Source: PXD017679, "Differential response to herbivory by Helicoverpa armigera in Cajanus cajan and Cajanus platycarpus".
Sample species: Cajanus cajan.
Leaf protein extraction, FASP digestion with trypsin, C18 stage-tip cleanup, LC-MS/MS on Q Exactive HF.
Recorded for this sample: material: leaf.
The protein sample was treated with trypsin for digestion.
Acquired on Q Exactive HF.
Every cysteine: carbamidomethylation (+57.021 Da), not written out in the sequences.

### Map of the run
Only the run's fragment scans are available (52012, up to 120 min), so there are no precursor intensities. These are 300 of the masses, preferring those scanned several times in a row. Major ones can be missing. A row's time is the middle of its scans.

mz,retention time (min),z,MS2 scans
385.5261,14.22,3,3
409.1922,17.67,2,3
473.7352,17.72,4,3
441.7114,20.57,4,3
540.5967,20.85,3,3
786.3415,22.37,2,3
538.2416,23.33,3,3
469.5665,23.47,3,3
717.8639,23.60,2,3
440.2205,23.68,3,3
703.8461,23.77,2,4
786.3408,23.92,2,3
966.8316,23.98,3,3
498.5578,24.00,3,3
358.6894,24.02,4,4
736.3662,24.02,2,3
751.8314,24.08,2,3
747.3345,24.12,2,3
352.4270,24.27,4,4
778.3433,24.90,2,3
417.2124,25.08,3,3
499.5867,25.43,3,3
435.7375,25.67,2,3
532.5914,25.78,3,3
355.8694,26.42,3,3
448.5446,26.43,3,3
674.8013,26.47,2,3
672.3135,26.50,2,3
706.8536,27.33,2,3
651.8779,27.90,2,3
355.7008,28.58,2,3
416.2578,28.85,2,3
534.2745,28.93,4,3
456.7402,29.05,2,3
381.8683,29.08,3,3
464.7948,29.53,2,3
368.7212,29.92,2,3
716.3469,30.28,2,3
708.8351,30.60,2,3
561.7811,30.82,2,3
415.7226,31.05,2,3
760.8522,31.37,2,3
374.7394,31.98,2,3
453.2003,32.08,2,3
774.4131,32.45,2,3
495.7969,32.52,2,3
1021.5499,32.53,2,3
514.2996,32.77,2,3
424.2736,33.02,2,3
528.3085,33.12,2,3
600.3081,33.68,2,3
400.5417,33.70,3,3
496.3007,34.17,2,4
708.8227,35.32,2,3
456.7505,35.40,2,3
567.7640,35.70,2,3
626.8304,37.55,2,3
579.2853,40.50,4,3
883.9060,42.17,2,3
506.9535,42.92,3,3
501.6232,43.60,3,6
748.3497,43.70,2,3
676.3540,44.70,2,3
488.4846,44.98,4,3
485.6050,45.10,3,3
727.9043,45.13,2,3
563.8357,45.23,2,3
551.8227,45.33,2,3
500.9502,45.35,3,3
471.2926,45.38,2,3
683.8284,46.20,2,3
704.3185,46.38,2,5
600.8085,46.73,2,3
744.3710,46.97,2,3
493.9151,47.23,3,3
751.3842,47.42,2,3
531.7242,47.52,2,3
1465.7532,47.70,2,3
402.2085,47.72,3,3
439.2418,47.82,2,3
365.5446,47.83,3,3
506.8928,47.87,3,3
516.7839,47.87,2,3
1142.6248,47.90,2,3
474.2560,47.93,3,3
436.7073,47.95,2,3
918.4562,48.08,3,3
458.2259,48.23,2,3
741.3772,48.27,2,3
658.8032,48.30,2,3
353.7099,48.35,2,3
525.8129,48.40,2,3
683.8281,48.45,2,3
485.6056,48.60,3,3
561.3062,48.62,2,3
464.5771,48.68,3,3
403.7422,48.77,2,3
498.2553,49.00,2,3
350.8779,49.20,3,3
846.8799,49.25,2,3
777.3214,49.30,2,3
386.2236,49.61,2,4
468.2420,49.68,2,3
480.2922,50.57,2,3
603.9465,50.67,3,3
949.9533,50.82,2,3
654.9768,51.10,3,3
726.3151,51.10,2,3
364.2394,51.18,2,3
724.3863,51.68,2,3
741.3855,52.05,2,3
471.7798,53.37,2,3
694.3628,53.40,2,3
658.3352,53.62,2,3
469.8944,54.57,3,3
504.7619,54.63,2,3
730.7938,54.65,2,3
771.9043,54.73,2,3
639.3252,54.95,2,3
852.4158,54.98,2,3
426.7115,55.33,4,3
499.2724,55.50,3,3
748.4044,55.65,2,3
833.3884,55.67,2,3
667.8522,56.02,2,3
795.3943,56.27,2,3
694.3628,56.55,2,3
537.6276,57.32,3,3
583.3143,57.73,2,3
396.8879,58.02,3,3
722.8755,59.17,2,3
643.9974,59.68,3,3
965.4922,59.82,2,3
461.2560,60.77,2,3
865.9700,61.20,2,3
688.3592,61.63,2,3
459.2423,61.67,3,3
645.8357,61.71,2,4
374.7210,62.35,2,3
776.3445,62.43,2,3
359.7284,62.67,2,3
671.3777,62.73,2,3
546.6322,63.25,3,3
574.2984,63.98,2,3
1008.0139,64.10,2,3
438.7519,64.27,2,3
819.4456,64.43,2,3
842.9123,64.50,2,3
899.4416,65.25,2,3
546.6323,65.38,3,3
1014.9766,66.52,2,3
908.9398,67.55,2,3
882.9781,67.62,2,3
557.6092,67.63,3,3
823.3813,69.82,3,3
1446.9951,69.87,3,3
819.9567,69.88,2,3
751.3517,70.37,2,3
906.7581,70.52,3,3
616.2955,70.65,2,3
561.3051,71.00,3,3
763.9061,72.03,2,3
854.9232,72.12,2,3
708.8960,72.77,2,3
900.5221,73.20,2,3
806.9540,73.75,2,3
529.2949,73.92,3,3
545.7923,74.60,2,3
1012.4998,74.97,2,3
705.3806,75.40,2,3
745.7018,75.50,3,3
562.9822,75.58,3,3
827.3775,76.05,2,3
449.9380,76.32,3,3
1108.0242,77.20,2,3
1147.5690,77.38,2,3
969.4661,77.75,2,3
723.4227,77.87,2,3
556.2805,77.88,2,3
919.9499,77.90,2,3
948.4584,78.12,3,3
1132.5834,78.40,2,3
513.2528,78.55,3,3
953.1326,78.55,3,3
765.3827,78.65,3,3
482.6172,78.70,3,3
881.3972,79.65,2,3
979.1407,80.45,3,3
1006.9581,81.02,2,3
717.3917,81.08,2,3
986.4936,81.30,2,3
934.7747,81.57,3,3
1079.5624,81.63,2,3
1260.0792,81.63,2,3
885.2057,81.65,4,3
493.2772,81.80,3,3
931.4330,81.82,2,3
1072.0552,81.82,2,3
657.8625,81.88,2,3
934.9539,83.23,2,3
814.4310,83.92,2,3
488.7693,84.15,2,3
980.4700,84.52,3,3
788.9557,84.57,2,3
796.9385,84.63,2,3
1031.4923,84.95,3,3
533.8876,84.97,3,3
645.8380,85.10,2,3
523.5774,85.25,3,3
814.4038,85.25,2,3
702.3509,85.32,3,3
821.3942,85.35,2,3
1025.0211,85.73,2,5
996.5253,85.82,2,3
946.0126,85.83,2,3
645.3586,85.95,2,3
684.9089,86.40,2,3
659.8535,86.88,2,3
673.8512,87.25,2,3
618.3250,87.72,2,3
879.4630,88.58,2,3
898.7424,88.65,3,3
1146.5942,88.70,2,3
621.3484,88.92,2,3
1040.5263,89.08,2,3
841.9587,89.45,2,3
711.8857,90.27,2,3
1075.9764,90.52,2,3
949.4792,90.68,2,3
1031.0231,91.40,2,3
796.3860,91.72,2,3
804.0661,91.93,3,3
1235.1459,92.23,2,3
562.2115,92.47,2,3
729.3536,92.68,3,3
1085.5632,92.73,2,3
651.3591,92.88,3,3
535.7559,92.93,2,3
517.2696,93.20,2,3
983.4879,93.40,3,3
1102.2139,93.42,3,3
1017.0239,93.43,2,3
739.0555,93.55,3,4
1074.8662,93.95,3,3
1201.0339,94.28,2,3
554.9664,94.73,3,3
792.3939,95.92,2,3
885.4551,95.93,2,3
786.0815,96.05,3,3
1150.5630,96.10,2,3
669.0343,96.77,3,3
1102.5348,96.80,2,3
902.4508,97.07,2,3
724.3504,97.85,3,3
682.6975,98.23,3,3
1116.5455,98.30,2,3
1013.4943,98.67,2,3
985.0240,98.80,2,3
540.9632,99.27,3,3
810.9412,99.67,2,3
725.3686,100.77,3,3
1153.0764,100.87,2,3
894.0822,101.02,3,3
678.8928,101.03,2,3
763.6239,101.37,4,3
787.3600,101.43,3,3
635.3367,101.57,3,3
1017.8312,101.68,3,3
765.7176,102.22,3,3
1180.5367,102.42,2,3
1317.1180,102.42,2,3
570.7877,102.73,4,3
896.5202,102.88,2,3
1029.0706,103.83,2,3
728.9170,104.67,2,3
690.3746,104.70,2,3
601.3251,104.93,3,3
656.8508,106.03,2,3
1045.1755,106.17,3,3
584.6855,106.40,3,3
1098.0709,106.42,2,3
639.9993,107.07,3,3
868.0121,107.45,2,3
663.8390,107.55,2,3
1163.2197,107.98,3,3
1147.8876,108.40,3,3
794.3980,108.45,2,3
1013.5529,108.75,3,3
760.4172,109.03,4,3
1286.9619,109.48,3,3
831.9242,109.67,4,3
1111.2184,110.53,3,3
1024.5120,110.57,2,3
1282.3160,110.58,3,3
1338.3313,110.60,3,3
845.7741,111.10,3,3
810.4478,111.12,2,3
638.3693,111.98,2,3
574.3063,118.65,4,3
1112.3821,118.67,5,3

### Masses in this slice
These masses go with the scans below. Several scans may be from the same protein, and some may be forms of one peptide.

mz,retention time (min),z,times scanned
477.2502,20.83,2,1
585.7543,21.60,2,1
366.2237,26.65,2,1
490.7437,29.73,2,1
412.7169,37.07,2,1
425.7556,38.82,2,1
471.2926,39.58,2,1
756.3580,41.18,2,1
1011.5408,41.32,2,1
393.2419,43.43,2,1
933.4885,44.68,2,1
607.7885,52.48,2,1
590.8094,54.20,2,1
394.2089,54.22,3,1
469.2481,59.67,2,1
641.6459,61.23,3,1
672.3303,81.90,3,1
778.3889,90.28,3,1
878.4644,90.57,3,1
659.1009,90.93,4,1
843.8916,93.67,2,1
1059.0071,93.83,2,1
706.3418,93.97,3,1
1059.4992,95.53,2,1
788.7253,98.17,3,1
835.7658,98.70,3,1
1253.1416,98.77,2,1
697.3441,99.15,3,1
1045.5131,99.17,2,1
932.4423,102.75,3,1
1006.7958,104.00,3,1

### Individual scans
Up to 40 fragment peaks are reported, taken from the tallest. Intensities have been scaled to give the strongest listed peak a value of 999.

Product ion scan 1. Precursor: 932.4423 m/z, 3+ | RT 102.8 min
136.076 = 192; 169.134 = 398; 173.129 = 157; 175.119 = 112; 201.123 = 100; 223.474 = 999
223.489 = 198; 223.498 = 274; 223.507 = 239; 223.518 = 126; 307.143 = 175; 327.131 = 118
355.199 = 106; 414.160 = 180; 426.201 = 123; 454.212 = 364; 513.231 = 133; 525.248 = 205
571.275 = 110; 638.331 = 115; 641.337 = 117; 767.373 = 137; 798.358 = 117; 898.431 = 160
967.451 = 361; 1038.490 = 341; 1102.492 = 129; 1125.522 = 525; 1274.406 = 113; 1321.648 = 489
What each peak is: 307.14 y2; 454.21 y3; 525.25 y4; 638.33 y5; 767.37 y6; 967.45 y8; 1038.49 y9; 1125.52 y10; 1321.65 y12; 571.28 b6-H2O; 173.13 int. IS-CO; 201.12 int. IS; 327.13 int. PND; 355.20 int. PVSA; 414.16 int. SPND; 426.20 int. PNDV; 513.23 int. PNDVS
Interpretation: ESTGTISPNDVSIGDPVSAAEEIAFCK as its M+1 isotope
Estimated confidence: high, 90%
Next best: nothing close
From: DNA repair RAD52-like protein 2, chloroplastic (KK1_008282, A0A151U8C0)

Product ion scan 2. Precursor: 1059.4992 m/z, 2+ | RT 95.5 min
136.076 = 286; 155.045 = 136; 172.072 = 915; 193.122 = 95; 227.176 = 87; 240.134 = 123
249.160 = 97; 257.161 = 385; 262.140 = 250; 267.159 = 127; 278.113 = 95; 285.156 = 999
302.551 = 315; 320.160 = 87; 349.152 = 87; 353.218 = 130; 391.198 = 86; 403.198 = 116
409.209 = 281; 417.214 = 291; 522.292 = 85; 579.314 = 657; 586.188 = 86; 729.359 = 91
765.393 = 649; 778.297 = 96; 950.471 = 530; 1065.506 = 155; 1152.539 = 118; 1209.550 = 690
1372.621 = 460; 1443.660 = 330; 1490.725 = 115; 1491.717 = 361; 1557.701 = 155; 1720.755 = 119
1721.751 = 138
What each peak is: 262.14 y2; 409.21 y3; 522.29 y4; 579.31 y5; 765.39 y6; 950.47 y8; 1065.51 y9; 1152.54 y10; 1209.55 y11; 1372.62 y12; 1443.66 y13; 1557.70 y14; 1720.76 y15; 172.07 b2; 285.16 b3; 391.20 y3-H2O; 155.05 b2-NH3; 729.36 b7-NH3; 257.16 a3; 227.18 int. IL; 278.11 int. YN; 349.15 int. YNA; 136.08 Imm-Y; 1721.75 y15 isotope
Interpretation: GNILYNAYGSN(deam)GQWGLFDK
Estimated confidence: very high, 99%
Next best: nothing close
From: Thylakoid lumenal 29 kDa protein, chloroplastic (KK1_005204, A0A151U028)

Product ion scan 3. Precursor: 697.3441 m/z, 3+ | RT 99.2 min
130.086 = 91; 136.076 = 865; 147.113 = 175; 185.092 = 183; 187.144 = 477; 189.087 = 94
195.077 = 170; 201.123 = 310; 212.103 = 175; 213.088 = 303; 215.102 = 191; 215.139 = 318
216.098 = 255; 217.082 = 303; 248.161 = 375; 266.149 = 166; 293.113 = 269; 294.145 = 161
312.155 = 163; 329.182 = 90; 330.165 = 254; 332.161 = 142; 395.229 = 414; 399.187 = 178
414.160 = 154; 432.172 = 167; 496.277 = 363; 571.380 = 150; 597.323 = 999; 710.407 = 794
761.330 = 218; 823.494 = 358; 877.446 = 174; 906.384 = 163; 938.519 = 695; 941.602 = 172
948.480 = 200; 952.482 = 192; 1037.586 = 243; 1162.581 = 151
What each peak is: 147.11 y1; 248.16 y2; 395.23 y3; 496.28 y4; 597.32 y5; 710.41 y6; 823.49 y7; 938.52 y8; 1037.59 y9; 330.17 b3; 761.33 b7; 130.09 y1-NH3; 213.09 b2-H2O; 312.16 b3-H2O; 399.19 b4-H2O; 906.38 b8-H2O; 187.14 int. IT-CO; 189.09 int. TD-CO; 201.12 int. TV; 215.10 int. VD; 215.14 int. IT; 216.10 int. SQ; 217.08 int. TD; 293.11 int. YE; 432.17 int. SQTD; 136.08 Imm-Y
Interpretation: ETVSQTDYEVDLITTFTK
Estimated confidence: very high, 99%
Next best: nothing close
From: Thylakoid lumenal 29 kDa protein, chloroplastic (KK1_005204, A0A151U028)

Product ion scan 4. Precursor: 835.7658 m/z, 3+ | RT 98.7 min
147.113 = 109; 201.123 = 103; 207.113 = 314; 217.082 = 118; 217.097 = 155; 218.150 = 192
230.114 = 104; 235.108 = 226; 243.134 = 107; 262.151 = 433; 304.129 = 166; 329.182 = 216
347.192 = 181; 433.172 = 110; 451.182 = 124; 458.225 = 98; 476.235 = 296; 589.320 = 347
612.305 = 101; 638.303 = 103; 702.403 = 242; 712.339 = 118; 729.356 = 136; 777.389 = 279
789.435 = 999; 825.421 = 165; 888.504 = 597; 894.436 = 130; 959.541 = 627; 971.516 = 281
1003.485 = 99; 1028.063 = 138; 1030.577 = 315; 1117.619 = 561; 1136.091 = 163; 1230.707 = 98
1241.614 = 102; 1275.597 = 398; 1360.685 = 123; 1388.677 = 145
What each peak is: 147.11 y1; 218.15 y2; 347.19 y3; 476.24 y4; 589.32 y5; 702.40 y6; 789.44 y7; 888.50 y8; 959.54 y9; 1030.58 y10; 1117.62 y11; 971.52 y19^2+; 1028.06 y20^2+; 1136.09 y22^2+; 235.11 b2; 451.18 b4; 777.39 b7; 1003.49 b9; 1275.60 b12; 638.30 b12^2+; 1388.68 b13; 201.12 y2-NH3; 329.18 y3-H2O; 458.23 y4-H2O; 217.10 b2-H2O; 304.13 b3-H2O; 433.17 b4-H2O; 729.36 b14-H2O^2+; 207.11 a2; 1360.69 a13; 217.08 int. SE; 230.11 int. SAA; 243.13 int. EI
Interpretation: FSSEIGRPENTGLSAAVSLLEEAK
Estimated confidence: very high, 99%
Next best: nothing close
From: Thylakoid lumenal 29 kDa protein, chloroplastic (KK1_005204, A0A151U028)

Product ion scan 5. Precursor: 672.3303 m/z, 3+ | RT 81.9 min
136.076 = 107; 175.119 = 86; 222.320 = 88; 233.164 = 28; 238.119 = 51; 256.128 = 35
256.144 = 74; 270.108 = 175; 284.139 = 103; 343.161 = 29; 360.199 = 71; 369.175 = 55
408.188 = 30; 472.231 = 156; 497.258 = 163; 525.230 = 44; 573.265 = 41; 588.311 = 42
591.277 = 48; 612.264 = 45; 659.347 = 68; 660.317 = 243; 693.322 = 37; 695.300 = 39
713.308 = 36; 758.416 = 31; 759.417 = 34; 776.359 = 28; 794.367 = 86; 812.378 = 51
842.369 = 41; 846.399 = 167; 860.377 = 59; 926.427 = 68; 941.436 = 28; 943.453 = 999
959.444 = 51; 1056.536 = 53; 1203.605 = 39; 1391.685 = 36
What each peak is: 175.12 y1; 360.20 y3; 497.26 y4; 660.32 y5; 846.40 y6; 943.45 y7; 472.23 y7^2+; 1056.54 y8; 1203.61 y9; 1391.69 y11; 369.18 b4; 812.38 b9; 959.44 b10; 926.43 y7-NH3; 693.32 b8-H2O; 794.37 b9-H2O; 941.44 b10-H2O; 238.12 int. PSA-H2O; 256.13 int. PSA; 256.14 int. PW-CO; 270.11 int. PGD; 284.14 int. PW; 343.16 int. PSAS; 525.23 int. PGDPSA; 591.28 int. PSASTF; 136.08 Imm-Y
Interpretation: VPGDPSASTFIPWYHANR
Estimated confidence: very high, 99%
Next best: nothing close
From: DNA repair RAD52-like protein 2, chloroplastic (KK1_008282, A0A151U8C0)

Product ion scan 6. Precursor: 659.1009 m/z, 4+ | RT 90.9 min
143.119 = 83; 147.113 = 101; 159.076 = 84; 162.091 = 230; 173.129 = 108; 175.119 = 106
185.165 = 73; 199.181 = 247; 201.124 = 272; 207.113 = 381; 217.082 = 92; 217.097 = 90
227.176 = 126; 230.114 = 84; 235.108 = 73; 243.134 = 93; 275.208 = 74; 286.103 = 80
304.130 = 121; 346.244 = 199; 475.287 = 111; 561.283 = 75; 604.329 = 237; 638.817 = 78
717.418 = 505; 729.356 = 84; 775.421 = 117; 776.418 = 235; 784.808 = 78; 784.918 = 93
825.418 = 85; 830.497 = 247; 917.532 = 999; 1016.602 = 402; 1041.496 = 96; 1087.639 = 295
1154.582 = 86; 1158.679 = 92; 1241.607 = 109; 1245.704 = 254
Against scan 4, this peptide measures about 128.10 Da heavier. The peaks in common include that scan's b2 and y1. Moved by the same mass: scan 4's y2 to 346.24 (y3 here), y3 to 475.29 (y4 here), y4 to 604.33 (y5 here), y5 to 717.42 (y6 here), y6 to 830.50 (y7 here).
What each peak is: 147.11 y1; 275.21 y2; 346.24 y3; 475.29 y4; 604.33 y5; 717.42 y6; 830.50 y7; 917.53 y8; 1016.60 y9; 1087.64 y10; 1158.68 y11; 1245.70 y12; 235.11 b2; 217.10 b2-H2O; 304.13 b3-H2O; 729.36 b14-H2O^2+; 207.11 a2; 159.08 int. TG; 173.13 int. LS-CO; 199.18 int. LL-CO; 201.12 int. LS; 217.08 int. SE; 227.18 int. LL; 230.11 int. SAA; 243.13 int. EI
Interpretation: FSSEIGRPENTGLSAAVSLLEEAKK
Estimated confidence: very high, 99%
Next best: nothing close
From: Thylakoid lumenal 29 kDa protein, chloroplastic (KK1_005204, A0A151U028)

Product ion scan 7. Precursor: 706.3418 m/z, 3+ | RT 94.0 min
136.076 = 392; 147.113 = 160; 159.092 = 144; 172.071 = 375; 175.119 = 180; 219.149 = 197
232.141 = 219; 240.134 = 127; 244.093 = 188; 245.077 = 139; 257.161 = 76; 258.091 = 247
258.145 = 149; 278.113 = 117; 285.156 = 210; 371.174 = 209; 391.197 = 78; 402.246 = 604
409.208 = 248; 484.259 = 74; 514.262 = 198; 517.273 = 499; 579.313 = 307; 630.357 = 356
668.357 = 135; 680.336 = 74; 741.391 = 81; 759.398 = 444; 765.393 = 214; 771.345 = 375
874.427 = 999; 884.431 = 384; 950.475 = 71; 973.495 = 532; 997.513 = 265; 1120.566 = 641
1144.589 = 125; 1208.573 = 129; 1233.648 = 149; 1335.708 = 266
Against scan 2, the neutral mass is about 0.98 Da lighter. Shared peaks include that scan's b2, b3, y3, y5, y6 and y8. Shifted by that mass: scan 2's y11 to 1208.57.
What each peak is: 147.11 y1; 409.21 y3; 579.31 y5; 765.39 y6; 950.48 y8; 1208.57 y11; 172.07 b2; 285.16 b3; 391.20 y3-H2O; 257.16 a3; 136.08 Imm-Y; 159.09 Imm-W
Interpretation: GNILYNAYGSNGQWGLFDK
Estimated confidence: high, 90%
Next best: nothing close
From: Thylakoid lumenal 29 kDa protein, chloroplastic (KK1_005204, A0A151U028)
Apparently also in the isolation window: AKENAPCIIFVDEIDAVGR (3+, m/z 706.36): 175.12 y1; 232.14 y2; 402.25 y4; 514.26 b5; 517.27 y5; 630.36 y6; 759.40 y7; 771.35 b7; 874.43 y8; 884.43 b8; 973.50 y9; 997.51 b9; 1120.57 y10; 1233.65 y11

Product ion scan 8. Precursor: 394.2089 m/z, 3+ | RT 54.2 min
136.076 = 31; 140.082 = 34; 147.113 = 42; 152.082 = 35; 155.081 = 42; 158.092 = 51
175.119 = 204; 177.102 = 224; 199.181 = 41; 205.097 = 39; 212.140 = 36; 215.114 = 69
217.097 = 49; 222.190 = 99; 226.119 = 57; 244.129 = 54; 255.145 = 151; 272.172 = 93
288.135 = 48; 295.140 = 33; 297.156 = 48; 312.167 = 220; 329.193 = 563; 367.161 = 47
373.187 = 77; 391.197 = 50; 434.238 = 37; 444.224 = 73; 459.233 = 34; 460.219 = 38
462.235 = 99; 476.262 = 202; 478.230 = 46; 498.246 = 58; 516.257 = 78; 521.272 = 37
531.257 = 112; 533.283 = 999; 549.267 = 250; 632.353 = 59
What each peak is: 175.12 y1; 272.17 y2; 329.19 y3; 476.26 y4; 533.28 y5; 632.35 y6; 244.13 b2; 391.20 b3; 478.23 b4; 549.27 b5; 158.09 y1-NH3; 255.15 y2-NH3; 312.17 y3-NH3; 459.23 y4-NH3; 516.26 y5-NH3; 226.12 b2-H2O; 373.19 b3-H2O; 460.22 b4-H2O; 531.26 b5-H2O; 521.27 a5; 155.08 int. GP; 177.10 int. GF-CO; 205.10 int. GF; 434.24 int. KFSA
Interpretation: DKFSAVGFGPR
Estimated confidence: very high, 99%
Next best: nothing close
From: Thylakoid lumenal 29 kDa protein, chloroplastic (KK1_005204, A0A151U028)

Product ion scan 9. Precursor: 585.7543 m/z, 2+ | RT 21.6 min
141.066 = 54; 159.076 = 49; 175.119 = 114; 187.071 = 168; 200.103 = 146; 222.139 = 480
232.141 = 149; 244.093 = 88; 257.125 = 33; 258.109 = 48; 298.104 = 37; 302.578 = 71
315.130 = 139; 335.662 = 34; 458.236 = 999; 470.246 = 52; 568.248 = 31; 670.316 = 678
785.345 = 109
What each peak is: 175.12 y1; 232.14 y2; 458.24 y4; 670.32 y6; 335.66 y6^2+; 785.35 y7; 187.07 b2; 258.11 b3; 159.08 a2; 200.10 int. AQ; 244.09 int. QD; 315.13 int. DAQ
Interpretation: ADAQDPDPEGR
Estimated confidence: very high, 99%
Next best: nothing close
From: Thylakoid lumenal 29 kDa protein, chloroplastic (KK1_005204, A0A151U028)

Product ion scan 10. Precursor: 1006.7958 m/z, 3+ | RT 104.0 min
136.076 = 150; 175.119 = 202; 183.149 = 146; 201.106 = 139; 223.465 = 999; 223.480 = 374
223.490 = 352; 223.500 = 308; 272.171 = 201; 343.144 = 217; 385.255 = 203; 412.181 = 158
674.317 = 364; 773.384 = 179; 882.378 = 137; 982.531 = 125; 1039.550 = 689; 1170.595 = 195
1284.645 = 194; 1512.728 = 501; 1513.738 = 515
What each peak is: 175.12 y1; 272.17 y2; 385.26 y3; 982.53 y8; 1039.55 y9; 1170.60 y10; 1284.65 y11; 1512.73 y13; 674.32 b6; 773.38 b7; 343.14 int. PMN; 412.18 int. PNAE; 136.08 Imm-Y; 1513.74 y13 isotope
Interpretation: YPNAEVVWCQEEPMNMGGYTYILPR as its M+1 isotope
Estimated confidence: high, 90%
Next best: nothing close
From: 2-oxoglutarate dehydrogenase, mitochondrial (KK1_027441, A0A151S7H9)

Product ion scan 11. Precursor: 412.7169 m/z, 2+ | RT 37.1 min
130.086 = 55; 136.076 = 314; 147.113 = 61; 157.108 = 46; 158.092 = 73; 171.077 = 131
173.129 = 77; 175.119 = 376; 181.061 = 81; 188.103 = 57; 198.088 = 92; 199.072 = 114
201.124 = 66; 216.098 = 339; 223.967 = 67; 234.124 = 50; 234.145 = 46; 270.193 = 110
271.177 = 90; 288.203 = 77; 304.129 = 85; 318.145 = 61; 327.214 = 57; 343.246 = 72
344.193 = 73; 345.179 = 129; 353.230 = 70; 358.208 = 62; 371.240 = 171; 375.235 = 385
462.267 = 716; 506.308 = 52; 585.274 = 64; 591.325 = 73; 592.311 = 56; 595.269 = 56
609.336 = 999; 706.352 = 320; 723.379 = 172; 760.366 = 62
What each peak is: 175.12 y1; 288.20 y2; 375.24 y3; 462.27 y4; 609.34 y5; 723.38 y6; 216.10 b2; 157.11 y1-H2O; 158.09 y1-NH3; 270.19 y2-H2O; 271.18 y2-NH3; 358.21 y3-NH3; 591.33 y5-H2O; 592.31 y5-NH3; 706.35 y6-NH3; 198.09 b2-H2O; 199.07 b2-NH3; 188.10 a2; 173.13 int. SI-CO; 201.12 int. SI
Interpretation: TNFSSIR
Estimated confidence: very high, 99%
Next best: nothing close
From: Ribosome-recycling factor, chloroplastic (KK1_035240, A0A151RL91)

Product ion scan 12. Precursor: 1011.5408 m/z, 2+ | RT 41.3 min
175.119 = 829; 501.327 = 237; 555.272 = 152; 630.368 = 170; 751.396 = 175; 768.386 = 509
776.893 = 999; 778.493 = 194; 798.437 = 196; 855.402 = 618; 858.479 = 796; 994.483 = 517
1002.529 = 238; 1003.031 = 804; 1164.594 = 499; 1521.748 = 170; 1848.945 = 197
What each peak is: 175.12 y1; 501.33 y4; 630.37 y5; 858.48 y7; 776.89 y13^2+; 1164.59 b10; 1521.75 b13; 768.39 y13-NH3^2+; 1002.53 p-H2O^2+; 1003.03 p-NH3^2+
Interpretation: LIKDQNLHSDVEEGIRR
Estimated confidence: high, 90%
Next best: nothing close
From: 2-oxoglutarate dehydrogenase, mitochondrial (KK1_027441, A0A151S7H9)

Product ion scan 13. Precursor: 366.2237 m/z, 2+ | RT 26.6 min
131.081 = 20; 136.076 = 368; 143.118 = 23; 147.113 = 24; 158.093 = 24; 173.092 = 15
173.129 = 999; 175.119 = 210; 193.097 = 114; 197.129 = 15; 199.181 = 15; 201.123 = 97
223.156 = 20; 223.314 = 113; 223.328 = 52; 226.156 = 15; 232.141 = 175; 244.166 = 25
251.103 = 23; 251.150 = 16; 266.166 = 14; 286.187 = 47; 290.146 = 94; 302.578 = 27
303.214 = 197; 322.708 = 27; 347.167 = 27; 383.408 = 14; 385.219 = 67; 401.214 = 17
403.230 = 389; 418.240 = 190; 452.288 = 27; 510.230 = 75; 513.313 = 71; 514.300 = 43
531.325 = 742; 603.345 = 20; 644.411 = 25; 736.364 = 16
What each peak is: 175.12 y1; 232.14 y2; 418.24 y4; 531.33 y5; 266.17 y5^2+; 644.41 y6; 322.71 y6^2+; 201.12 b2; 158.09 y1-NH3; 401.21 y4-NH3; 513.31 y5-H2O; 514.30 y5-NH3; 173.13 a2
Interpretation: SLLVSGR
Estimated confidence: moderate, 80%
Next best: nothing close
From: WD repeat-containing protein 33 (KK1_040873, A0A151R5M7), if the peptide is right

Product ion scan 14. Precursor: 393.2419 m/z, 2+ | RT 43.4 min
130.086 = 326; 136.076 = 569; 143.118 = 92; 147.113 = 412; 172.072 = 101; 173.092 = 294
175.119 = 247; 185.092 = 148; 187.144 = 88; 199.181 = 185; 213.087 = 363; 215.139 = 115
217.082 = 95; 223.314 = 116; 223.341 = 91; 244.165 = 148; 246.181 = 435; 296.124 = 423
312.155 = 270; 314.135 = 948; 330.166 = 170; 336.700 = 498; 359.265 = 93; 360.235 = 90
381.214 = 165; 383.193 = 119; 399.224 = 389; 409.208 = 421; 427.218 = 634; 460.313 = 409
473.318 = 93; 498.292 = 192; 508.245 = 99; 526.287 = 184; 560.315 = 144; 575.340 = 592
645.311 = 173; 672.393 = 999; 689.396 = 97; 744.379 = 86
What each peak is: 147.11 y1; 246.18 y2; 359.27 y3; 460.31 y4; 575.34 y5; 672.39 y6; 336.70 y6^2+; 427.22 b4; 130.09 y1-NH3; 409.21 b4-H2O; 399.22 a4; 185.09 int. PD-CO; 187.14 int. TI-CO; 213.09 int. PD; 215.14 int. TI; 217.08 int. DT; 296.12 int. PDT-H2O; 312.16 int. DTI-H2O; 314.14 int. PDT; 330.17 int. DTI; 526.29 int. PDTIV
Interpretation: IPDTIVK
Estimated confidence: very high, 99%
Next best: nothing close
From: DNA repair RAD52-like protein 2, chloroplastic (KK1_008282, A0A151U8C0)

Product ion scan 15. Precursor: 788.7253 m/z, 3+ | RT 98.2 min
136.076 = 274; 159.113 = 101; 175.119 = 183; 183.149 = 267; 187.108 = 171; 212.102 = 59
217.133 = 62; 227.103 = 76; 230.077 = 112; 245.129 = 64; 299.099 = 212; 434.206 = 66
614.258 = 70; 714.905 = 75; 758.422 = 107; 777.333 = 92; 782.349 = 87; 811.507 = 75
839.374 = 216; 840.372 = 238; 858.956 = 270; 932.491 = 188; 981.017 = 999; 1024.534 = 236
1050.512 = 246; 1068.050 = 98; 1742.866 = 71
What each peak is: 175.12 y1; 811.51 y7; 714.91 y12^2+; 758.42 y13^2+; 858.96 y15^2+; 932.49 y16^2+; 981.02 y17^2+; 1024.53 y18^2+; 1068.05 y19^2+; 230.08 b2; 777.33 b14^2+; 299.10 b3-H2O; 217.13 int. PF-CO; 245.13 int. PF
Interpretation: DNSSPFSNSSCITRPLAEILR
Estimated confidence: high, 90%
Next best: nothing close
From: DNA repair RAD52-like protein 2, chloroplastic (KK1_008282, A0A151U8C0)

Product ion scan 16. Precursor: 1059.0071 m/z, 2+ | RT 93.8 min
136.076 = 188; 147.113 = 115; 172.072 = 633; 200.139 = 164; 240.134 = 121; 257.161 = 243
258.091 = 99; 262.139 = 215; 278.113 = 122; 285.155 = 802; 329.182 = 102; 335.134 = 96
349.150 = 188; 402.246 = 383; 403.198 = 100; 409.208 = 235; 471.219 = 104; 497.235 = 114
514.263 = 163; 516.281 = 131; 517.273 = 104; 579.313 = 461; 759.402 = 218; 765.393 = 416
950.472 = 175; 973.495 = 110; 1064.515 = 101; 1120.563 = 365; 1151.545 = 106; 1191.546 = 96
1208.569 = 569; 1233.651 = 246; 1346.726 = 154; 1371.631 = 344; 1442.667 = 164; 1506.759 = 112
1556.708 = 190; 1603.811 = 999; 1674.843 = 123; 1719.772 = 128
The same neutral mass as scan 7, in a different charge state and at about the same time. The peaks in common include that scan's b2, b3, y1, y3, y5, y6, y8 and y11.
What each peak is: 147.11 y1; 262.14 y2; 409.21 y3; 579.31 y5; 765.39 y6; 950.47 y8; 1064.52 y9; 1151.55 y10; 1208.57 y11; 1371.63 y12; 1442.67 y13; 1556.71 y14; 1719.77 y15; 172.07 b2; 285.16 b3; 1191.55 y11-NH3; 257.16 a3; 278.11 int. YN; 349.15 int. YNA; 136.08 Imm-Y
Interpretation: GNILYNAYGSNGQWGLFDK
Estimated confidence: very high, 99%
Next best: nothing close
From: Thylakoid lumenal 29 kDa protein, chloroplastic (KK1_005204, A0A151U028)

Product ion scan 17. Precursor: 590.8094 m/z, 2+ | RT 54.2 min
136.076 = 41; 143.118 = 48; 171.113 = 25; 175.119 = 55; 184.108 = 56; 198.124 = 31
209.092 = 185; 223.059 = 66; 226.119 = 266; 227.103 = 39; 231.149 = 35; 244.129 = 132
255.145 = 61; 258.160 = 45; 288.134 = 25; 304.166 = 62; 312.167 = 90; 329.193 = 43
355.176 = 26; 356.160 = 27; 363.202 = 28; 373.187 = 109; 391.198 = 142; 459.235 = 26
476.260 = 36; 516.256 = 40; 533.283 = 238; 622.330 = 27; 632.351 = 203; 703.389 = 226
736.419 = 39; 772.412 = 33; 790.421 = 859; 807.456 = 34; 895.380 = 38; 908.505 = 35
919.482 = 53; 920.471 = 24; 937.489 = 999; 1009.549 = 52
The same neutral mass as scan 8, at another charge and at about the same time. The peaks in common include that scan's b2, b3, y1, y3, y4, y5 and y6.
What each peak is: 175.12 y1; 329.19 y3; 476.26 y4; 533.28 y5; 632.35 y6; 703.39 y7; 790.42 y8; 937.49 y9; 244.13 b2; 391.20 b3; 255.15 y2-NH3; 312.17 y3-NH3; 459.24 y4-NH3; 516.26 y5-NH3; 772.41 y8-H2O; 919.48 y9-H2O; 920.47 y9-NH3; 226.12 b2-H2O; 227.10 b2-NH3; 373.19 b3-H2O; 363.20 a3; 143.12 int. AV-CO; 171.11 int. AV; 304.17 int. VGF
Interpretation: DKFSAVGFGPR
Estimated confidence: very high, 99%
Next best: nothing close
From: Thylakoid lumenal 29 kDa protein, chloroplastic (KK1_005204, A0A151U028)

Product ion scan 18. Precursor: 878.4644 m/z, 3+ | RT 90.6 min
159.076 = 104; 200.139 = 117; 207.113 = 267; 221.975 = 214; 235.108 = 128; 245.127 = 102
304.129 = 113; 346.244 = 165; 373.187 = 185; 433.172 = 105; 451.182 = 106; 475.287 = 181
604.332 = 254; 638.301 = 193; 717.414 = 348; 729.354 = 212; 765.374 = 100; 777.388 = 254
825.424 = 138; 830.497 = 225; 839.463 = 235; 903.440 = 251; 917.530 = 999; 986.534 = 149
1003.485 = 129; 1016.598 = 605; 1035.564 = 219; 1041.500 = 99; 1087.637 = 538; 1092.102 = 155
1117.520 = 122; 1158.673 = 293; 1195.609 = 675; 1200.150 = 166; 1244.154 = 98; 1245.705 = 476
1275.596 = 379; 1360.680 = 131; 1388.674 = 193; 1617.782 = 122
The same neutral mass as scan 6, in a different charge state and at about the same time. Shared peaks include that scan's y5, y6, y7, y8, y9, y10, y11 and y12.
What each peak is: 346.24 y3; 475.29 y4; 604.33 y5; 717.41 y6; 830.50 y7; 917.53 y8; 1016.60 y9; 1087.64 y10; 1158.67 y11; 1245.71 y12; 1035.56 y20^2+; 1092.10 y21^2+; 1200.15 y23^2+; 235.11 b2; 451.18 b4; 777.39 b7; 1003.49 b9; 1117.52 b10; 1275.60 b12; 638.30 b12^2+; 1388.67 b13; 1617.78 b16; 304.13 b3-H2O; 433.17 b4-H2O; 729.35 b14-H2O^2+; 207.11 a2; 1360.68 a13; 159.08 int. TG; 200.14 int. AK
Interpretation: FSSEIGRPENTGLSAAVSLLEEAKK
Estimated confidence: very high, 99%
Next best: nothing close
From: Thylakoid lumenal 29 kDa protein, chloroplastic (KK1_005204, A0A151U028)

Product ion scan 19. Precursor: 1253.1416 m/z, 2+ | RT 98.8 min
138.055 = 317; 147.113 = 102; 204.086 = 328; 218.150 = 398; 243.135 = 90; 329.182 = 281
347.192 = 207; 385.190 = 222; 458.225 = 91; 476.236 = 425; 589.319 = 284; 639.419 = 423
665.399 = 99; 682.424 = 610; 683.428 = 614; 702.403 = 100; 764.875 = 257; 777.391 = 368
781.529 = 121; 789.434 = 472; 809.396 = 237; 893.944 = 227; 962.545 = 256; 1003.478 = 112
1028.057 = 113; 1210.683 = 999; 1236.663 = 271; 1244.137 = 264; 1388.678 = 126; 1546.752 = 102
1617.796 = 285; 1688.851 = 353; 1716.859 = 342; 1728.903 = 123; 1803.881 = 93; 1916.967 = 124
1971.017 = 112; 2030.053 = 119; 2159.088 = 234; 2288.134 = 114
Same neutral mass as scan 4, in a different charge state and at about the same time. The peaks in common include scan 4's y1, y2, y3, y4, y5, y6, y7 and y20^2+.
What each peak is: 147.11 y1; 218.15 y2; 347.19 y3; 476.24 y4; 589.32 y5; 702.40 y6; 789.43 y7; 1728.90 y17; 1028.06 y20^2+; 777.39 b7; 1003.48 b9; 1388.68 b13; 1546.75 b15; 1617.80 b16; 809.40 b16^2+; 1716.86 b17; 1803.88 b18; 1916.97 b19; 2030.05 b20; 2159.09 b21; 2288.13 b22; 329.18 y3-H2O; 458.23 y4-H2O; 764.88 b15-H2O^2+; 1688.85 a17; 1244.14 p-H2O^2+; 243.14 int. EI
Interpretation: FSSEIGRPENTGLSAAVSLLEEAK
Estimated confidence: very high, 99%
Next best: nothing close
From: Thylakoid lumenal 29 kDa protein, chloroplastic (KK1_005204, A0A151U028)

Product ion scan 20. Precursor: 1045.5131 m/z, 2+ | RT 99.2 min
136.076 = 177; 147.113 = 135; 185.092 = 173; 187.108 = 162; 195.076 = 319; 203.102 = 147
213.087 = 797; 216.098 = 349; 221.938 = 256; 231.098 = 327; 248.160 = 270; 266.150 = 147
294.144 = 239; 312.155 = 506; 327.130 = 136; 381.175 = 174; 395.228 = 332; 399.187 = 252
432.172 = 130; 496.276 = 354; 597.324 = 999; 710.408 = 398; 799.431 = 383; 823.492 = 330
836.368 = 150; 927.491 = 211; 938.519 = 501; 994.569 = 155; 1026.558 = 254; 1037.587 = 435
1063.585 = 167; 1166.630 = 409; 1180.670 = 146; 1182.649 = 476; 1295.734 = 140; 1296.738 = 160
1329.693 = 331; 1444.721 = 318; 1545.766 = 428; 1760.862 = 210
Same neutral mass as scan 3, at another charge and at about the same time. The peaks in common include that scan's y2, y3, y4, y5, y6, y7, y8 and y9.
What each peak is: 147.11 y1; 248.16 y2; 395.23 y3; 496.28 y4; 597.32 y5; 710.41 y6; 823.49 y7; 938.52 y8; 1037.59 y9; 1166.63 y10; 1329.69 y11; 1444.72 y12; 1545.77 y13; 1760.86 y15; 231.10 b2; 213.09 b2-H2O; 312.16 b3-H2O; 399.19 b4-H2O; 203.10 a2; 187.11 int. VS; 216.10 int. SQ; 432.17 int. SQTD; 136.08 Imm-Y
Interpretation: ETVSQTDYEVDLITTFTK
Estimated confidence: very high, 99%
Next best: nothing close
From: Thylakoid lumenal 29 kDa protein, chloroplastic (KK1_005204, A0A151U028)

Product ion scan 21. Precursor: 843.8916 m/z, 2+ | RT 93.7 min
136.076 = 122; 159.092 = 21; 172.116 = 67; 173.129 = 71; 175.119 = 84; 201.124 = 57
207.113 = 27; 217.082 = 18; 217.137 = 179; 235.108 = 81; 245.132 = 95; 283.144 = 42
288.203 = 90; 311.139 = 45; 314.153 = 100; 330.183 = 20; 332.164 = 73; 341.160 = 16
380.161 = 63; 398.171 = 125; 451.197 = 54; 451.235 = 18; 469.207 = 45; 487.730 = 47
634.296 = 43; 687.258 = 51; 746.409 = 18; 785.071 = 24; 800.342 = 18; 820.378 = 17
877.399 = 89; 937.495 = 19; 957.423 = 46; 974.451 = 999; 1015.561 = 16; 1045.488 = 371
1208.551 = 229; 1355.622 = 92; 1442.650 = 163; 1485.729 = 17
What each peak is: 175.12 y1; 288.20 y2; 634.30 y5; 820.38 y6; 877.40 y7; 974.45 y8; 487.73 y8^2+; 1045.49 y9; 1208.55 y10; 1355.62 y11; 1442.65 y12; 245.13 b2; 332.16 b3; 957.42 y8-NH3; 314.15 b3-H2O; 217.14 a2; 173.13 int. LS-CO; 201.12 int. LS; 207.11 int. SF-CO; 235.11 int. SF; 283.14 int. FY-CO; 311.14 int. FY; 341.16 int. PGW; 380.16 int. SFY-H2O; 398.17 int. SFY; 469.21 int. SFYA; 687.26 int. PGWCGE; 136.08 Imm-Y; 159.09 Imm-W
Interpretation: MLSFYAPGWCGEIR
Estimated confidence: very high, 99%
Next best: nothing close
From: DNA repair RAD52-like protein 2, chloroplastic (KK1_008282, A0A151U8C0)

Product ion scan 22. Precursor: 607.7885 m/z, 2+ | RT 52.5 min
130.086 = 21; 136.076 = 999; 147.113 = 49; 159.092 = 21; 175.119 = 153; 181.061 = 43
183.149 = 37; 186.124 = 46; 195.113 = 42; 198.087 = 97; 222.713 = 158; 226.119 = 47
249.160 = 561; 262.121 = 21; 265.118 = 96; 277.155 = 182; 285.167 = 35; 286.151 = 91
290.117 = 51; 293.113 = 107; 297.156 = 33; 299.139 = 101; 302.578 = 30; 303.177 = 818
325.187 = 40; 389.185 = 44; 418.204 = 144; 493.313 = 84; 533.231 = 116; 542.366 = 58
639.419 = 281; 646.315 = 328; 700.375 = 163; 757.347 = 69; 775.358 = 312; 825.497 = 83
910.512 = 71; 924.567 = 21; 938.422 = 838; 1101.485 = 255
What each peak is: 175.12 y1; 303.18 y2; 418.20 y3; 533.23 y4; 646.32 y5; 775.36 y6; 938.42 y7; 1101.49 y8; 277.16 b2; 285.17 y2-H2O; 286.15 y2-NH3; 757.35 y6-H2O; 249.16 a2; 265.12 int. YE-CO; 293.11 int. YE; 136.08 Imm-Y
Interpretation: IYYELDDQR
Estimated confidence: very high, 99%
Next best: nothing close
From: 2-oxoglutarate dehydrogenase, mitochondrial (KK1_027441, A0A151S7H9)

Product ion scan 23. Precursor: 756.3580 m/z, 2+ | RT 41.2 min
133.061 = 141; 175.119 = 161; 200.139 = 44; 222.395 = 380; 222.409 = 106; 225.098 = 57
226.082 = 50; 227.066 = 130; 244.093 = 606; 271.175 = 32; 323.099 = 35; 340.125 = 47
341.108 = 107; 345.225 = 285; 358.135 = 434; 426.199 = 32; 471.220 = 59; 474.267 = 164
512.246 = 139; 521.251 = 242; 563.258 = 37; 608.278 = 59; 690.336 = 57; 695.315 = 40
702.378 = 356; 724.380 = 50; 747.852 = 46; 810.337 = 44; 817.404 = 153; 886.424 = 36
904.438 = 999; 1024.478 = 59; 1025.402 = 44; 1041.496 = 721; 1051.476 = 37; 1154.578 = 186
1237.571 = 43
What each peak is: 175.12 y1; 345.23 y3; 474.27 y4; 702.38 y6; 817.40 y7; 904.44 y8; 1041.50 y9; 521.25 y9^2+; 1154.58 y10; 244.09 b2; 358.14 b3; 471.22 b4; 608.28 b5; 695.32 b6; 810.34 b7; 271.18 y2-NH3; 886.42 y8-H2O; 1024.48 y9-NH3; 512.25 y9-H2O^2+; 690.34 y12-NH3^2+; 226.08 b2-H2O; 227.07 b2-NH3; 340.13 b3-H2O; 341.11 b3-NH3; 225.10 int. HS
Interpretation: DQNLHSDVEEGIR
Estimated confidence: very high, 99%
Next best: nothing close
From: 2-oxoglutarate dehydrogenase, mitochondrial (KK1_027441, A0A151S7H9)

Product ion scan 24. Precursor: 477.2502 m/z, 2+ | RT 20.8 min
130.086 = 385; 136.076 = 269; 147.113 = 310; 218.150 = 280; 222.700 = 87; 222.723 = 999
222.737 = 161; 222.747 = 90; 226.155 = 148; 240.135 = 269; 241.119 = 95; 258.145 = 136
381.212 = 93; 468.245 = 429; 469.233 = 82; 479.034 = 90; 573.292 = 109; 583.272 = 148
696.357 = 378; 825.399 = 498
What each peak is: 147.11 y1; 218.15 y2; 381.21 y3; 468.25 y4; 583.27 y5; 696.36 y6; 825.40 y7; 258.15 b2; 573.29 b5; 130.09 y1-NH3; 240.14 b2-H2O; 241.12 b2-NH3; 469.23 b4-NH3; 136.08 Imm-Y
Interpretation: KEIDSYAK
Estimated confidence: very high, 99%
Next best: nothing close
From: Thylakoid lumenal 29 kDa protein, chloroplastic (KK1_005204, A0A151U028)

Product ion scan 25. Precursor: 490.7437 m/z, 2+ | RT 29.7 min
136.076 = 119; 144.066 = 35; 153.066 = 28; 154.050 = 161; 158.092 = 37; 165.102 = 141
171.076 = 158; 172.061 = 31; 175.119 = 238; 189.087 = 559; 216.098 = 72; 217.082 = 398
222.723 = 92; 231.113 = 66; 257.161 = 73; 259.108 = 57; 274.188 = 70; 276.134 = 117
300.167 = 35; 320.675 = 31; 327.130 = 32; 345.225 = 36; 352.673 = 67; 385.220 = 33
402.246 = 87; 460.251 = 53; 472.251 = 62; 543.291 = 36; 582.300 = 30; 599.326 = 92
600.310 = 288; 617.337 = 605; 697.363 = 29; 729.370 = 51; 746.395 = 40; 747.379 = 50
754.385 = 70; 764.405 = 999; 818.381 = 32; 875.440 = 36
What each peak is: 175.12 y1; 274.19 y2; 402.25 y3; 617.34 y5; 764.41 y6; 217.08 b2; 158.09 y1-NH3; 257.16 y2-NH3; 385.22 y3-NH3; 472.25 y4-NH3; 599.33 y5-H2O; 600.31 y5-NH3; 300.17 y5-H2O^2+; 746.40 y6-H2O; 747.38 y6-NH3; 875.44 y7-H2O; 189.09 a2; 216.10 int. QS; 276.13 int. FQ
Interpretation: SEFQSQVR
Estimated confidence: very high, 99%
Next best: nothing close
From: Thylakoid lumenal 29 kDa protein, chloroplastic (KK1_005204, A0A151U028)

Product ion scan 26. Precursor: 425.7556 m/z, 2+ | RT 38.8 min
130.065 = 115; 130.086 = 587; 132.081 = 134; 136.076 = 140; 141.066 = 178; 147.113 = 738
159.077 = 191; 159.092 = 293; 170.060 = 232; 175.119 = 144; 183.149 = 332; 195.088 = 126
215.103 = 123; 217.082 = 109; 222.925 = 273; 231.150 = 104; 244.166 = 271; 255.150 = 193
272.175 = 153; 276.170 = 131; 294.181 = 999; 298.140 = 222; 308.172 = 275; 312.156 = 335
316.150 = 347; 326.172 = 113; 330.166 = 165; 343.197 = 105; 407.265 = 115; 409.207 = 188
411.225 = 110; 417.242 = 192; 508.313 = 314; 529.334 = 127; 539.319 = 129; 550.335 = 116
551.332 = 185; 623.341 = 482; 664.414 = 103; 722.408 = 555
What each peak is: 147.11 y1; 294.18 y2; 407.27 y3; 508.31 y4; 623.34 y5; 722.41 y6; 343.20 b3; 130.09 y1-NH3; 276.17 y2-H2O; 326.17 b3-NH3; 539.32 b5-H2O; 417.24 p-NH3^2+; 215.10 int. VD; 217.08 int. DT; 298.14 int. VDT-H2O; 312.16 int. DTI-H2O; 316.15 int. VDT; 330.17 int. DTI
Interpretation: KVDTIFK
Estimated confidence: very high, 99%
Next best: nothing close
From: Ribosome-recycling factor, chloroplastic (KK1_035240, A0A151RL91)

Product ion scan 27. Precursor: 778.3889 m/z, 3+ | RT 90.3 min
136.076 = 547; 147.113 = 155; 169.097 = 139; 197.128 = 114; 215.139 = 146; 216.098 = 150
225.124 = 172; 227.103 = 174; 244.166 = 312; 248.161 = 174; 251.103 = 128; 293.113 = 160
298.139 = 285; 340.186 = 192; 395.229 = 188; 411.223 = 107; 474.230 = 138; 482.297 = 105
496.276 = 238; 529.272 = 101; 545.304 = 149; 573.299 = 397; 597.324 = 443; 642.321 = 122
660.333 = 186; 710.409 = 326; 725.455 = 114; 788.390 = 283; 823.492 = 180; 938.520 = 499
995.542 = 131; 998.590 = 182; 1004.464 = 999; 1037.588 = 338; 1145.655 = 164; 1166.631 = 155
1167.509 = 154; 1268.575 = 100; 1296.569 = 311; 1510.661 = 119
Compared with scan 20, the neutral mass is about 243.13 Da heavier. The peaks in common include that scan's y3, y4, y5, y6, y7, y8, y9 and y10. Shifted by that mass: that scan's b2 to 474.23 (b4 here).
What each peak is: 147.11 y1; 248.16 y2; 395.23 y3; 496.28 y4; 597.32 y5; 710.41 y6; 823.49 y7; 938.52 y8; 1037.59 y9; 1166.63 y10; 474.23 b4; 573.30 b5; 660.33 b6; 788.39 b7; 1004.46 b9; 1296.57 b11; 1510.66 b13; 642.32 b6-H2O; 545.30 a5; 1268.58 a11; 197.13 int. IT-H2O; 215.14 int. IT; 216.10 int. SQ; 293.11 int. YE; 136.08 Imm-Y
Interpretation: SRETVSQTDYEVDLITTFTK
Estimated confidence: very high, 99%
Next best: nothing close
From: Thylakoid lumenal 29 kDa protein, chloroplastic (KK1_005204, A0A151U028)

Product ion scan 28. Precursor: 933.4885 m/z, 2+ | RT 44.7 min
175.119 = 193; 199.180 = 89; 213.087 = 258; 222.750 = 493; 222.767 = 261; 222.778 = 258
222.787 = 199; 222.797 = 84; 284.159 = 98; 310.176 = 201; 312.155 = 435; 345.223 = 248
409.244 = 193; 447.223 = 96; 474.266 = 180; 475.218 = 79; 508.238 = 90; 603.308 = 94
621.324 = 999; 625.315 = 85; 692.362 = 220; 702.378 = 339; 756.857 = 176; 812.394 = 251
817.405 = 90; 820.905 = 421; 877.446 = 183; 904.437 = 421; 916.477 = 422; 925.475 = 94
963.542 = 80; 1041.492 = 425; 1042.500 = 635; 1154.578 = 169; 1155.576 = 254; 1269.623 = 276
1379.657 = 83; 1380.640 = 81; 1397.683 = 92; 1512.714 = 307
Against scan 12, the neutral mass is about 156.10 Da lighter. Recurring here: scan 12's y1. Shifted by that mass: that scan's y4 to 345.22 (y3 here), y5 to 474.27 (y4 here), y7 to 702.38 (y6 here).
What each peak is: 175.12 y1; 345.22 y3; 474.27 y4; 603.31 y5; 702.38 y6; 817.41 y7; 904.44 y8; 1041.49 y9; 1154.58 y10; 1379.66 y12-NH3; 199.18 a2
Interpretation: LIKDQNLHSDVEEGIR
Estimated confidence: very high, 99%
Next best: nothing close
From: 2-oxoglutarate dehydrogenase, mitochondrial (KK1_027441, A0A151S7H9)

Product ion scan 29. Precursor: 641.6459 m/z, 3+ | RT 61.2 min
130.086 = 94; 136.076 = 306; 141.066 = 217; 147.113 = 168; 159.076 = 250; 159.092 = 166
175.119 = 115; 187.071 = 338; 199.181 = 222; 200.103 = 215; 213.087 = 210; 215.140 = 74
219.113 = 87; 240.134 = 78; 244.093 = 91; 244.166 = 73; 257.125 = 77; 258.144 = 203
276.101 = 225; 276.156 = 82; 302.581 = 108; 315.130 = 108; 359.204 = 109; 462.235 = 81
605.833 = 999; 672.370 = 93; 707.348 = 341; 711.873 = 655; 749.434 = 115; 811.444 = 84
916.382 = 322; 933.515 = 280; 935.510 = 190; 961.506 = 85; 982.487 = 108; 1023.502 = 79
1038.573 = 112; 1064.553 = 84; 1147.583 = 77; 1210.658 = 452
Against scan 9, this peptide measures about 752.42 Da heavier. Shared peaks include scan 9's b2. Moved by the same mass, divided by the ion's charge: that scan's y4 to 1210.66 (y10 here), y6^2+ to 711.87 (y12^2+ here).
What each peak is: 147.11 y1; 276.16 y2; 462.24 y3; 672.37 y5; 1210.66 y10; 605.83 y10^2+; 711.87 y12^2+; 187.07 b2; 130.09 y1-NH3; 258.14 y2-H2O; 159.08 a2; 200.10 int. AQ; 213.09 int. DP; 244.09 int. QD; 315.13 int. DAQ; 159.09 Imm-W
Interpretation: ADAQDPDPEGRVPIWEK
Estimated confidence: high, 90%
Next best: nothing close
From: Thylakoid lumenal 29 kDa protein, chloroplastic (KK1_005204, A0A151U028)

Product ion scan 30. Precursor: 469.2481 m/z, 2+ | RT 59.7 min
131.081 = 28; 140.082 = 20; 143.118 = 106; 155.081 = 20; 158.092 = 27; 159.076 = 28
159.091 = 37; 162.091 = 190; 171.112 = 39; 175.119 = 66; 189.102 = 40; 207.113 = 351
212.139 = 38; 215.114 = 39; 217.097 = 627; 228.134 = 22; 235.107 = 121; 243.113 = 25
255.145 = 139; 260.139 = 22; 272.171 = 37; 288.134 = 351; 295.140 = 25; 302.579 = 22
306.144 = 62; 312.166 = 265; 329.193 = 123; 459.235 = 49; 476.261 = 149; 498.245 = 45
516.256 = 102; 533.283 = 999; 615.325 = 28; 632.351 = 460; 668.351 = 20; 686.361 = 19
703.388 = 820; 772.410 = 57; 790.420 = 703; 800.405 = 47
Compared with scan 17, this peptide measures about 243.12 Da lighter. The peaks in common include scan 17's y1, y3, y4, y5, y6, y7 and y8.
What each peak is: 175.12 y1; 272.17 y2; 329.19 y3; 476.26 y4; 533.28 y5; 632.35 y6; 703.39 y7; 790.42 y8; 235.11 b2; 306.14 b3; 158.09 y1-NH3; 255.15 y2-NH3; 312.17 y3-NH3; 459.24 y4-NH3; 516.26 y5-NH3; 615.33 y6-NH3; 686.36 y7-NH3; 772.41 y8-H2O; 217.10 b2-H2O; 288.13 b3-H2O; 207.11 a2; 131.08 int. SA-CO; 143.12 int. AV-CO; 155.08 int. GP; 159.08 int. SA; 171.11 int. AV; 228.13 int. AVG
Interpretation: FSAVGFGPR
Estimated confidence: very high, 99%
Next best: nothing close
From: Thylakoid lumenal 29 kDa protein, chloroplastic (KK1_005204, A0A151U028)

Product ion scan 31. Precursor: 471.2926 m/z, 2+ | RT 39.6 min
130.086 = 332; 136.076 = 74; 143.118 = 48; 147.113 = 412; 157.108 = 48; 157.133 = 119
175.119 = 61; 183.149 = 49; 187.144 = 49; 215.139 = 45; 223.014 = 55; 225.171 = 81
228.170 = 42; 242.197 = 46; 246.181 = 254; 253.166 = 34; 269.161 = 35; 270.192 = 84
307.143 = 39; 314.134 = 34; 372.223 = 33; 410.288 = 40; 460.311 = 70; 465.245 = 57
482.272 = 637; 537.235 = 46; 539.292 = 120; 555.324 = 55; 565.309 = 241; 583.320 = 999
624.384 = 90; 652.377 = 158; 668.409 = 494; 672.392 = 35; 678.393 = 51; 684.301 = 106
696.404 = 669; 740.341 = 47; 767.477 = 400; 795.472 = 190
Against scan 14, the neutral mass is about 156.10 Da heavier. The peaks in common include scan 14's y1, y2, y4 and y6. Shifted by that mass: that scan's b4 to 583.32 (b5 here).
What each peak is: 147.11 y1; 246.18 y2; 460.31 y4; 672.39 y6; 270.19 b2; 482.27 b4; 583.32 b5; 696.40 b6; 795.47 b7; 130.09 y1-NH3; 228.17 y2-H2O; 253.17 b2-NH3; 465.25 b4-NH3; 565.31 b5-H2O; 678.39 b6-H2O; 242.20 a2; 555.32 a5; 668.41 a6; 767.48 a7; 187.14 int. TI-CO; 215.14 int. TI; 314.13 int. PDT
Interpretation: RIPDTIVK
Estimated confidence: very high, 99%
Next best: nothing close
From: DNA repair RAD52-like protein 2, chloroplastic (KK1_008282, A0A151U8C0)

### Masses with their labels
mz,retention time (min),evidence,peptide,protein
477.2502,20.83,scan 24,KEIDSYAK,"Thylakoid lumenal 29 kDa protein, chloroplastic (A0A151U028)"
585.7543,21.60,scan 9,ADAQDPDPEGR,"Thylakoid lumenal 29 kDa protein, chloroplastic (A0A151U028)"
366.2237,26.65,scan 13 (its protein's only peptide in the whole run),SLLVSGR (uncertain),"WD repeat-containing protein 33 (A0A151R5M7), if the peptide is right (rests on one peptide)"
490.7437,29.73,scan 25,SEFQSQVR,"Thylakoid lumenal 29 kDa protein, chloroplastic (A0A151U028)"
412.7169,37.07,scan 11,TNFSSIR,"Ribosome-recycling factor, chloroplastic (A0A151RL91)"
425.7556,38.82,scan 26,KVDTIFK,"Ribosome-recycling factor, chloroplastic (A0A151RL91)"
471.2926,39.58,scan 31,RIPDTIVK,"DNA repair RAD52-like protein 2, chloroplastic (A0A151U8C0)"
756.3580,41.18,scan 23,DQNLHSDVEEGIR,"2-oxoglutarate dehydrogenase, mitochondrial (A0A151S7H9)"
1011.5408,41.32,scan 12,LIKDQNLHSDVEEGIRR,"2-oxoglutarate dehydrogenase, mitochondrial (A0A151S7H9)"
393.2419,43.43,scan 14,IPDTIVK,"DNA repair RAD52-like protein 2, chloroplastic (A0A151U8C0)"
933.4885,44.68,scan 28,LIKDQNLHSDVEEGIR,"2-oxoglutarate dehydrogenase, mitochondrial (A0A151S7H9)"
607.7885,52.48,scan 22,IYYELDDQR,"2-oxoglutarate dehydrogenase, mitochondrial (A0A151S7H9)"
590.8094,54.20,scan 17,DKFSAVGFGPR,"Thylakoid lumenal 29 kDa protein, chloroplastic (A0A151U028)"
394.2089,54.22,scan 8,DKFSAVGFGPR,"Thylakoid lumenal 29 kDa protein, chloroplastic (A0A151U028)"
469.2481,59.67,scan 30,FSAVGFGPR,"Thylakoid lumenal 29 kDa protein, chloroplastic (A0A151U028)"
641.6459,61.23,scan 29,ADAQDPDPEGRVPIWEK,"Thylakoid lumenal 29 kDa protein, chloroplastic (A0A151U028)"
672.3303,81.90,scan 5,VPGDPSASTFIPWYHANR,"DNA repair RAD52-like protein 2, chloroplastic (A0A151U8C0)"
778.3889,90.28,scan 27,SRETVSQTDYEVDLITTFTK,"Thylakoid lumenal 29 kDa protein, chloroplastic (A0A151U028)"
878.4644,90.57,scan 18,FSSEIGRPENTGLSAAVSLLEEAKK,"Thylakoid lumenal 29 kDa protein, chloroplastic (A0A151U028)"
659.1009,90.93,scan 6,FSSEIGRPENTGLSAAVSLLEEAKK,"Thylakoid lumenal 29 kDa protein, chloroplastic (A0A151U028)"
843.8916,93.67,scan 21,MLSFYAPGWCGEIR,"DNA repair RAD52-like protein 2, chloroplastic (A0A151U8C0)"
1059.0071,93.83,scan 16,GNILYNAYGSNGQWGLFDK,"Thylakoid lumenal 29 kDa protein, chloroplastic (A0A151U028)"
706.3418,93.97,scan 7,GNILYNAYGSNGQWGLFDK,"Thylakoid lumenal 29 kDa protein, chloroplastic (A0A151U028)"
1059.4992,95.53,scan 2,GNILYNAYGSN(deam)GQWGLFDK,"Thylakoid lumenal 29 kDa protein, chloroplastic (A0A151U028)"
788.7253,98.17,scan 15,DNSSPFSNSSCITRPLAEILR,"DNA repair RAD52-like protein 2, chloroplastic (A0A151U8C0)"
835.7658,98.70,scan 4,FSSEIGRPENTGLSAAVSLLEEAK,"Thylakoid lumenal 29 kDa protein, chloroplastic (A0A151U028)"
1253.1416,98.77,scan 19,FSSEIGRPENTGLSAAVSLLEEAK,"Thylakoid lumenal 29 kDa protein, chloroplastic (A0A151U028)"
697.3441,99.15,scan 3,ETVSQTDYEVDLITTFTK,"Thylakoid lumenal 29 kDa protein, chloroplastic (A0A151U028)"
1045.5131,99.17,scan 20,ETVSQTDYEVDLITTFTK,"Thylakoid lumenal 29 kDa protein, chloroplastic (A0A151U028)"
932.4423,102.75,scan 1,ESTGTISPNDVSIGDPVSAAEEIAFCK as its M+1 isotope,"DNA repair RAD52-like protein 2, chloroplastic (A0A151U8C0)"
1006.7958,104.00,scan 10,YPNAEVVWCQEEPMNMGGYTYILPR as its M+1 isotope,"2-oxoglutarate dehydrogenase, mitochondrial (A0A151S7H9)"

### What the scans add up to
- Scans 1, 5, 14, 15, 21 and 31: 6 peptides of DNA repair RAD52-like protein 2, chloroplastic (KK1_008282, A0A151U8C0). These scans cover residues 71-91, 96-103, 106-137 and 165-191 of its 211 residues.
- Scans 2, 3, 4, 6, 7, 8, 9, 16, 17, 18, 19, 20, 24, 25, 27, 29 and 30: 11 peptides of Thylakoid lumenal 29 kDa protein, chloroplastic (KK1_005204, A0A151U028). These scans cover residues 90-97, 140-171, 208-226, 231-247, 255-265 and 301-320 of its 347 residues.
- Scans 10, 12, 22, 23 and 28: 5 peptides of 2-oxoglutarate dehydrogenase, mitochondrial (KK1_027441, A0A151S7H9). These scans cover residues 799-815, 823-831 and 862-886 of its 942 residues.
- Scans 11 and 26: 2 peptides of Ribosome-recycling factor, chloroplastic (KK1_035240, A0A151RL91). These scans cover residues 102-108 and 250-256 of its 266 residues.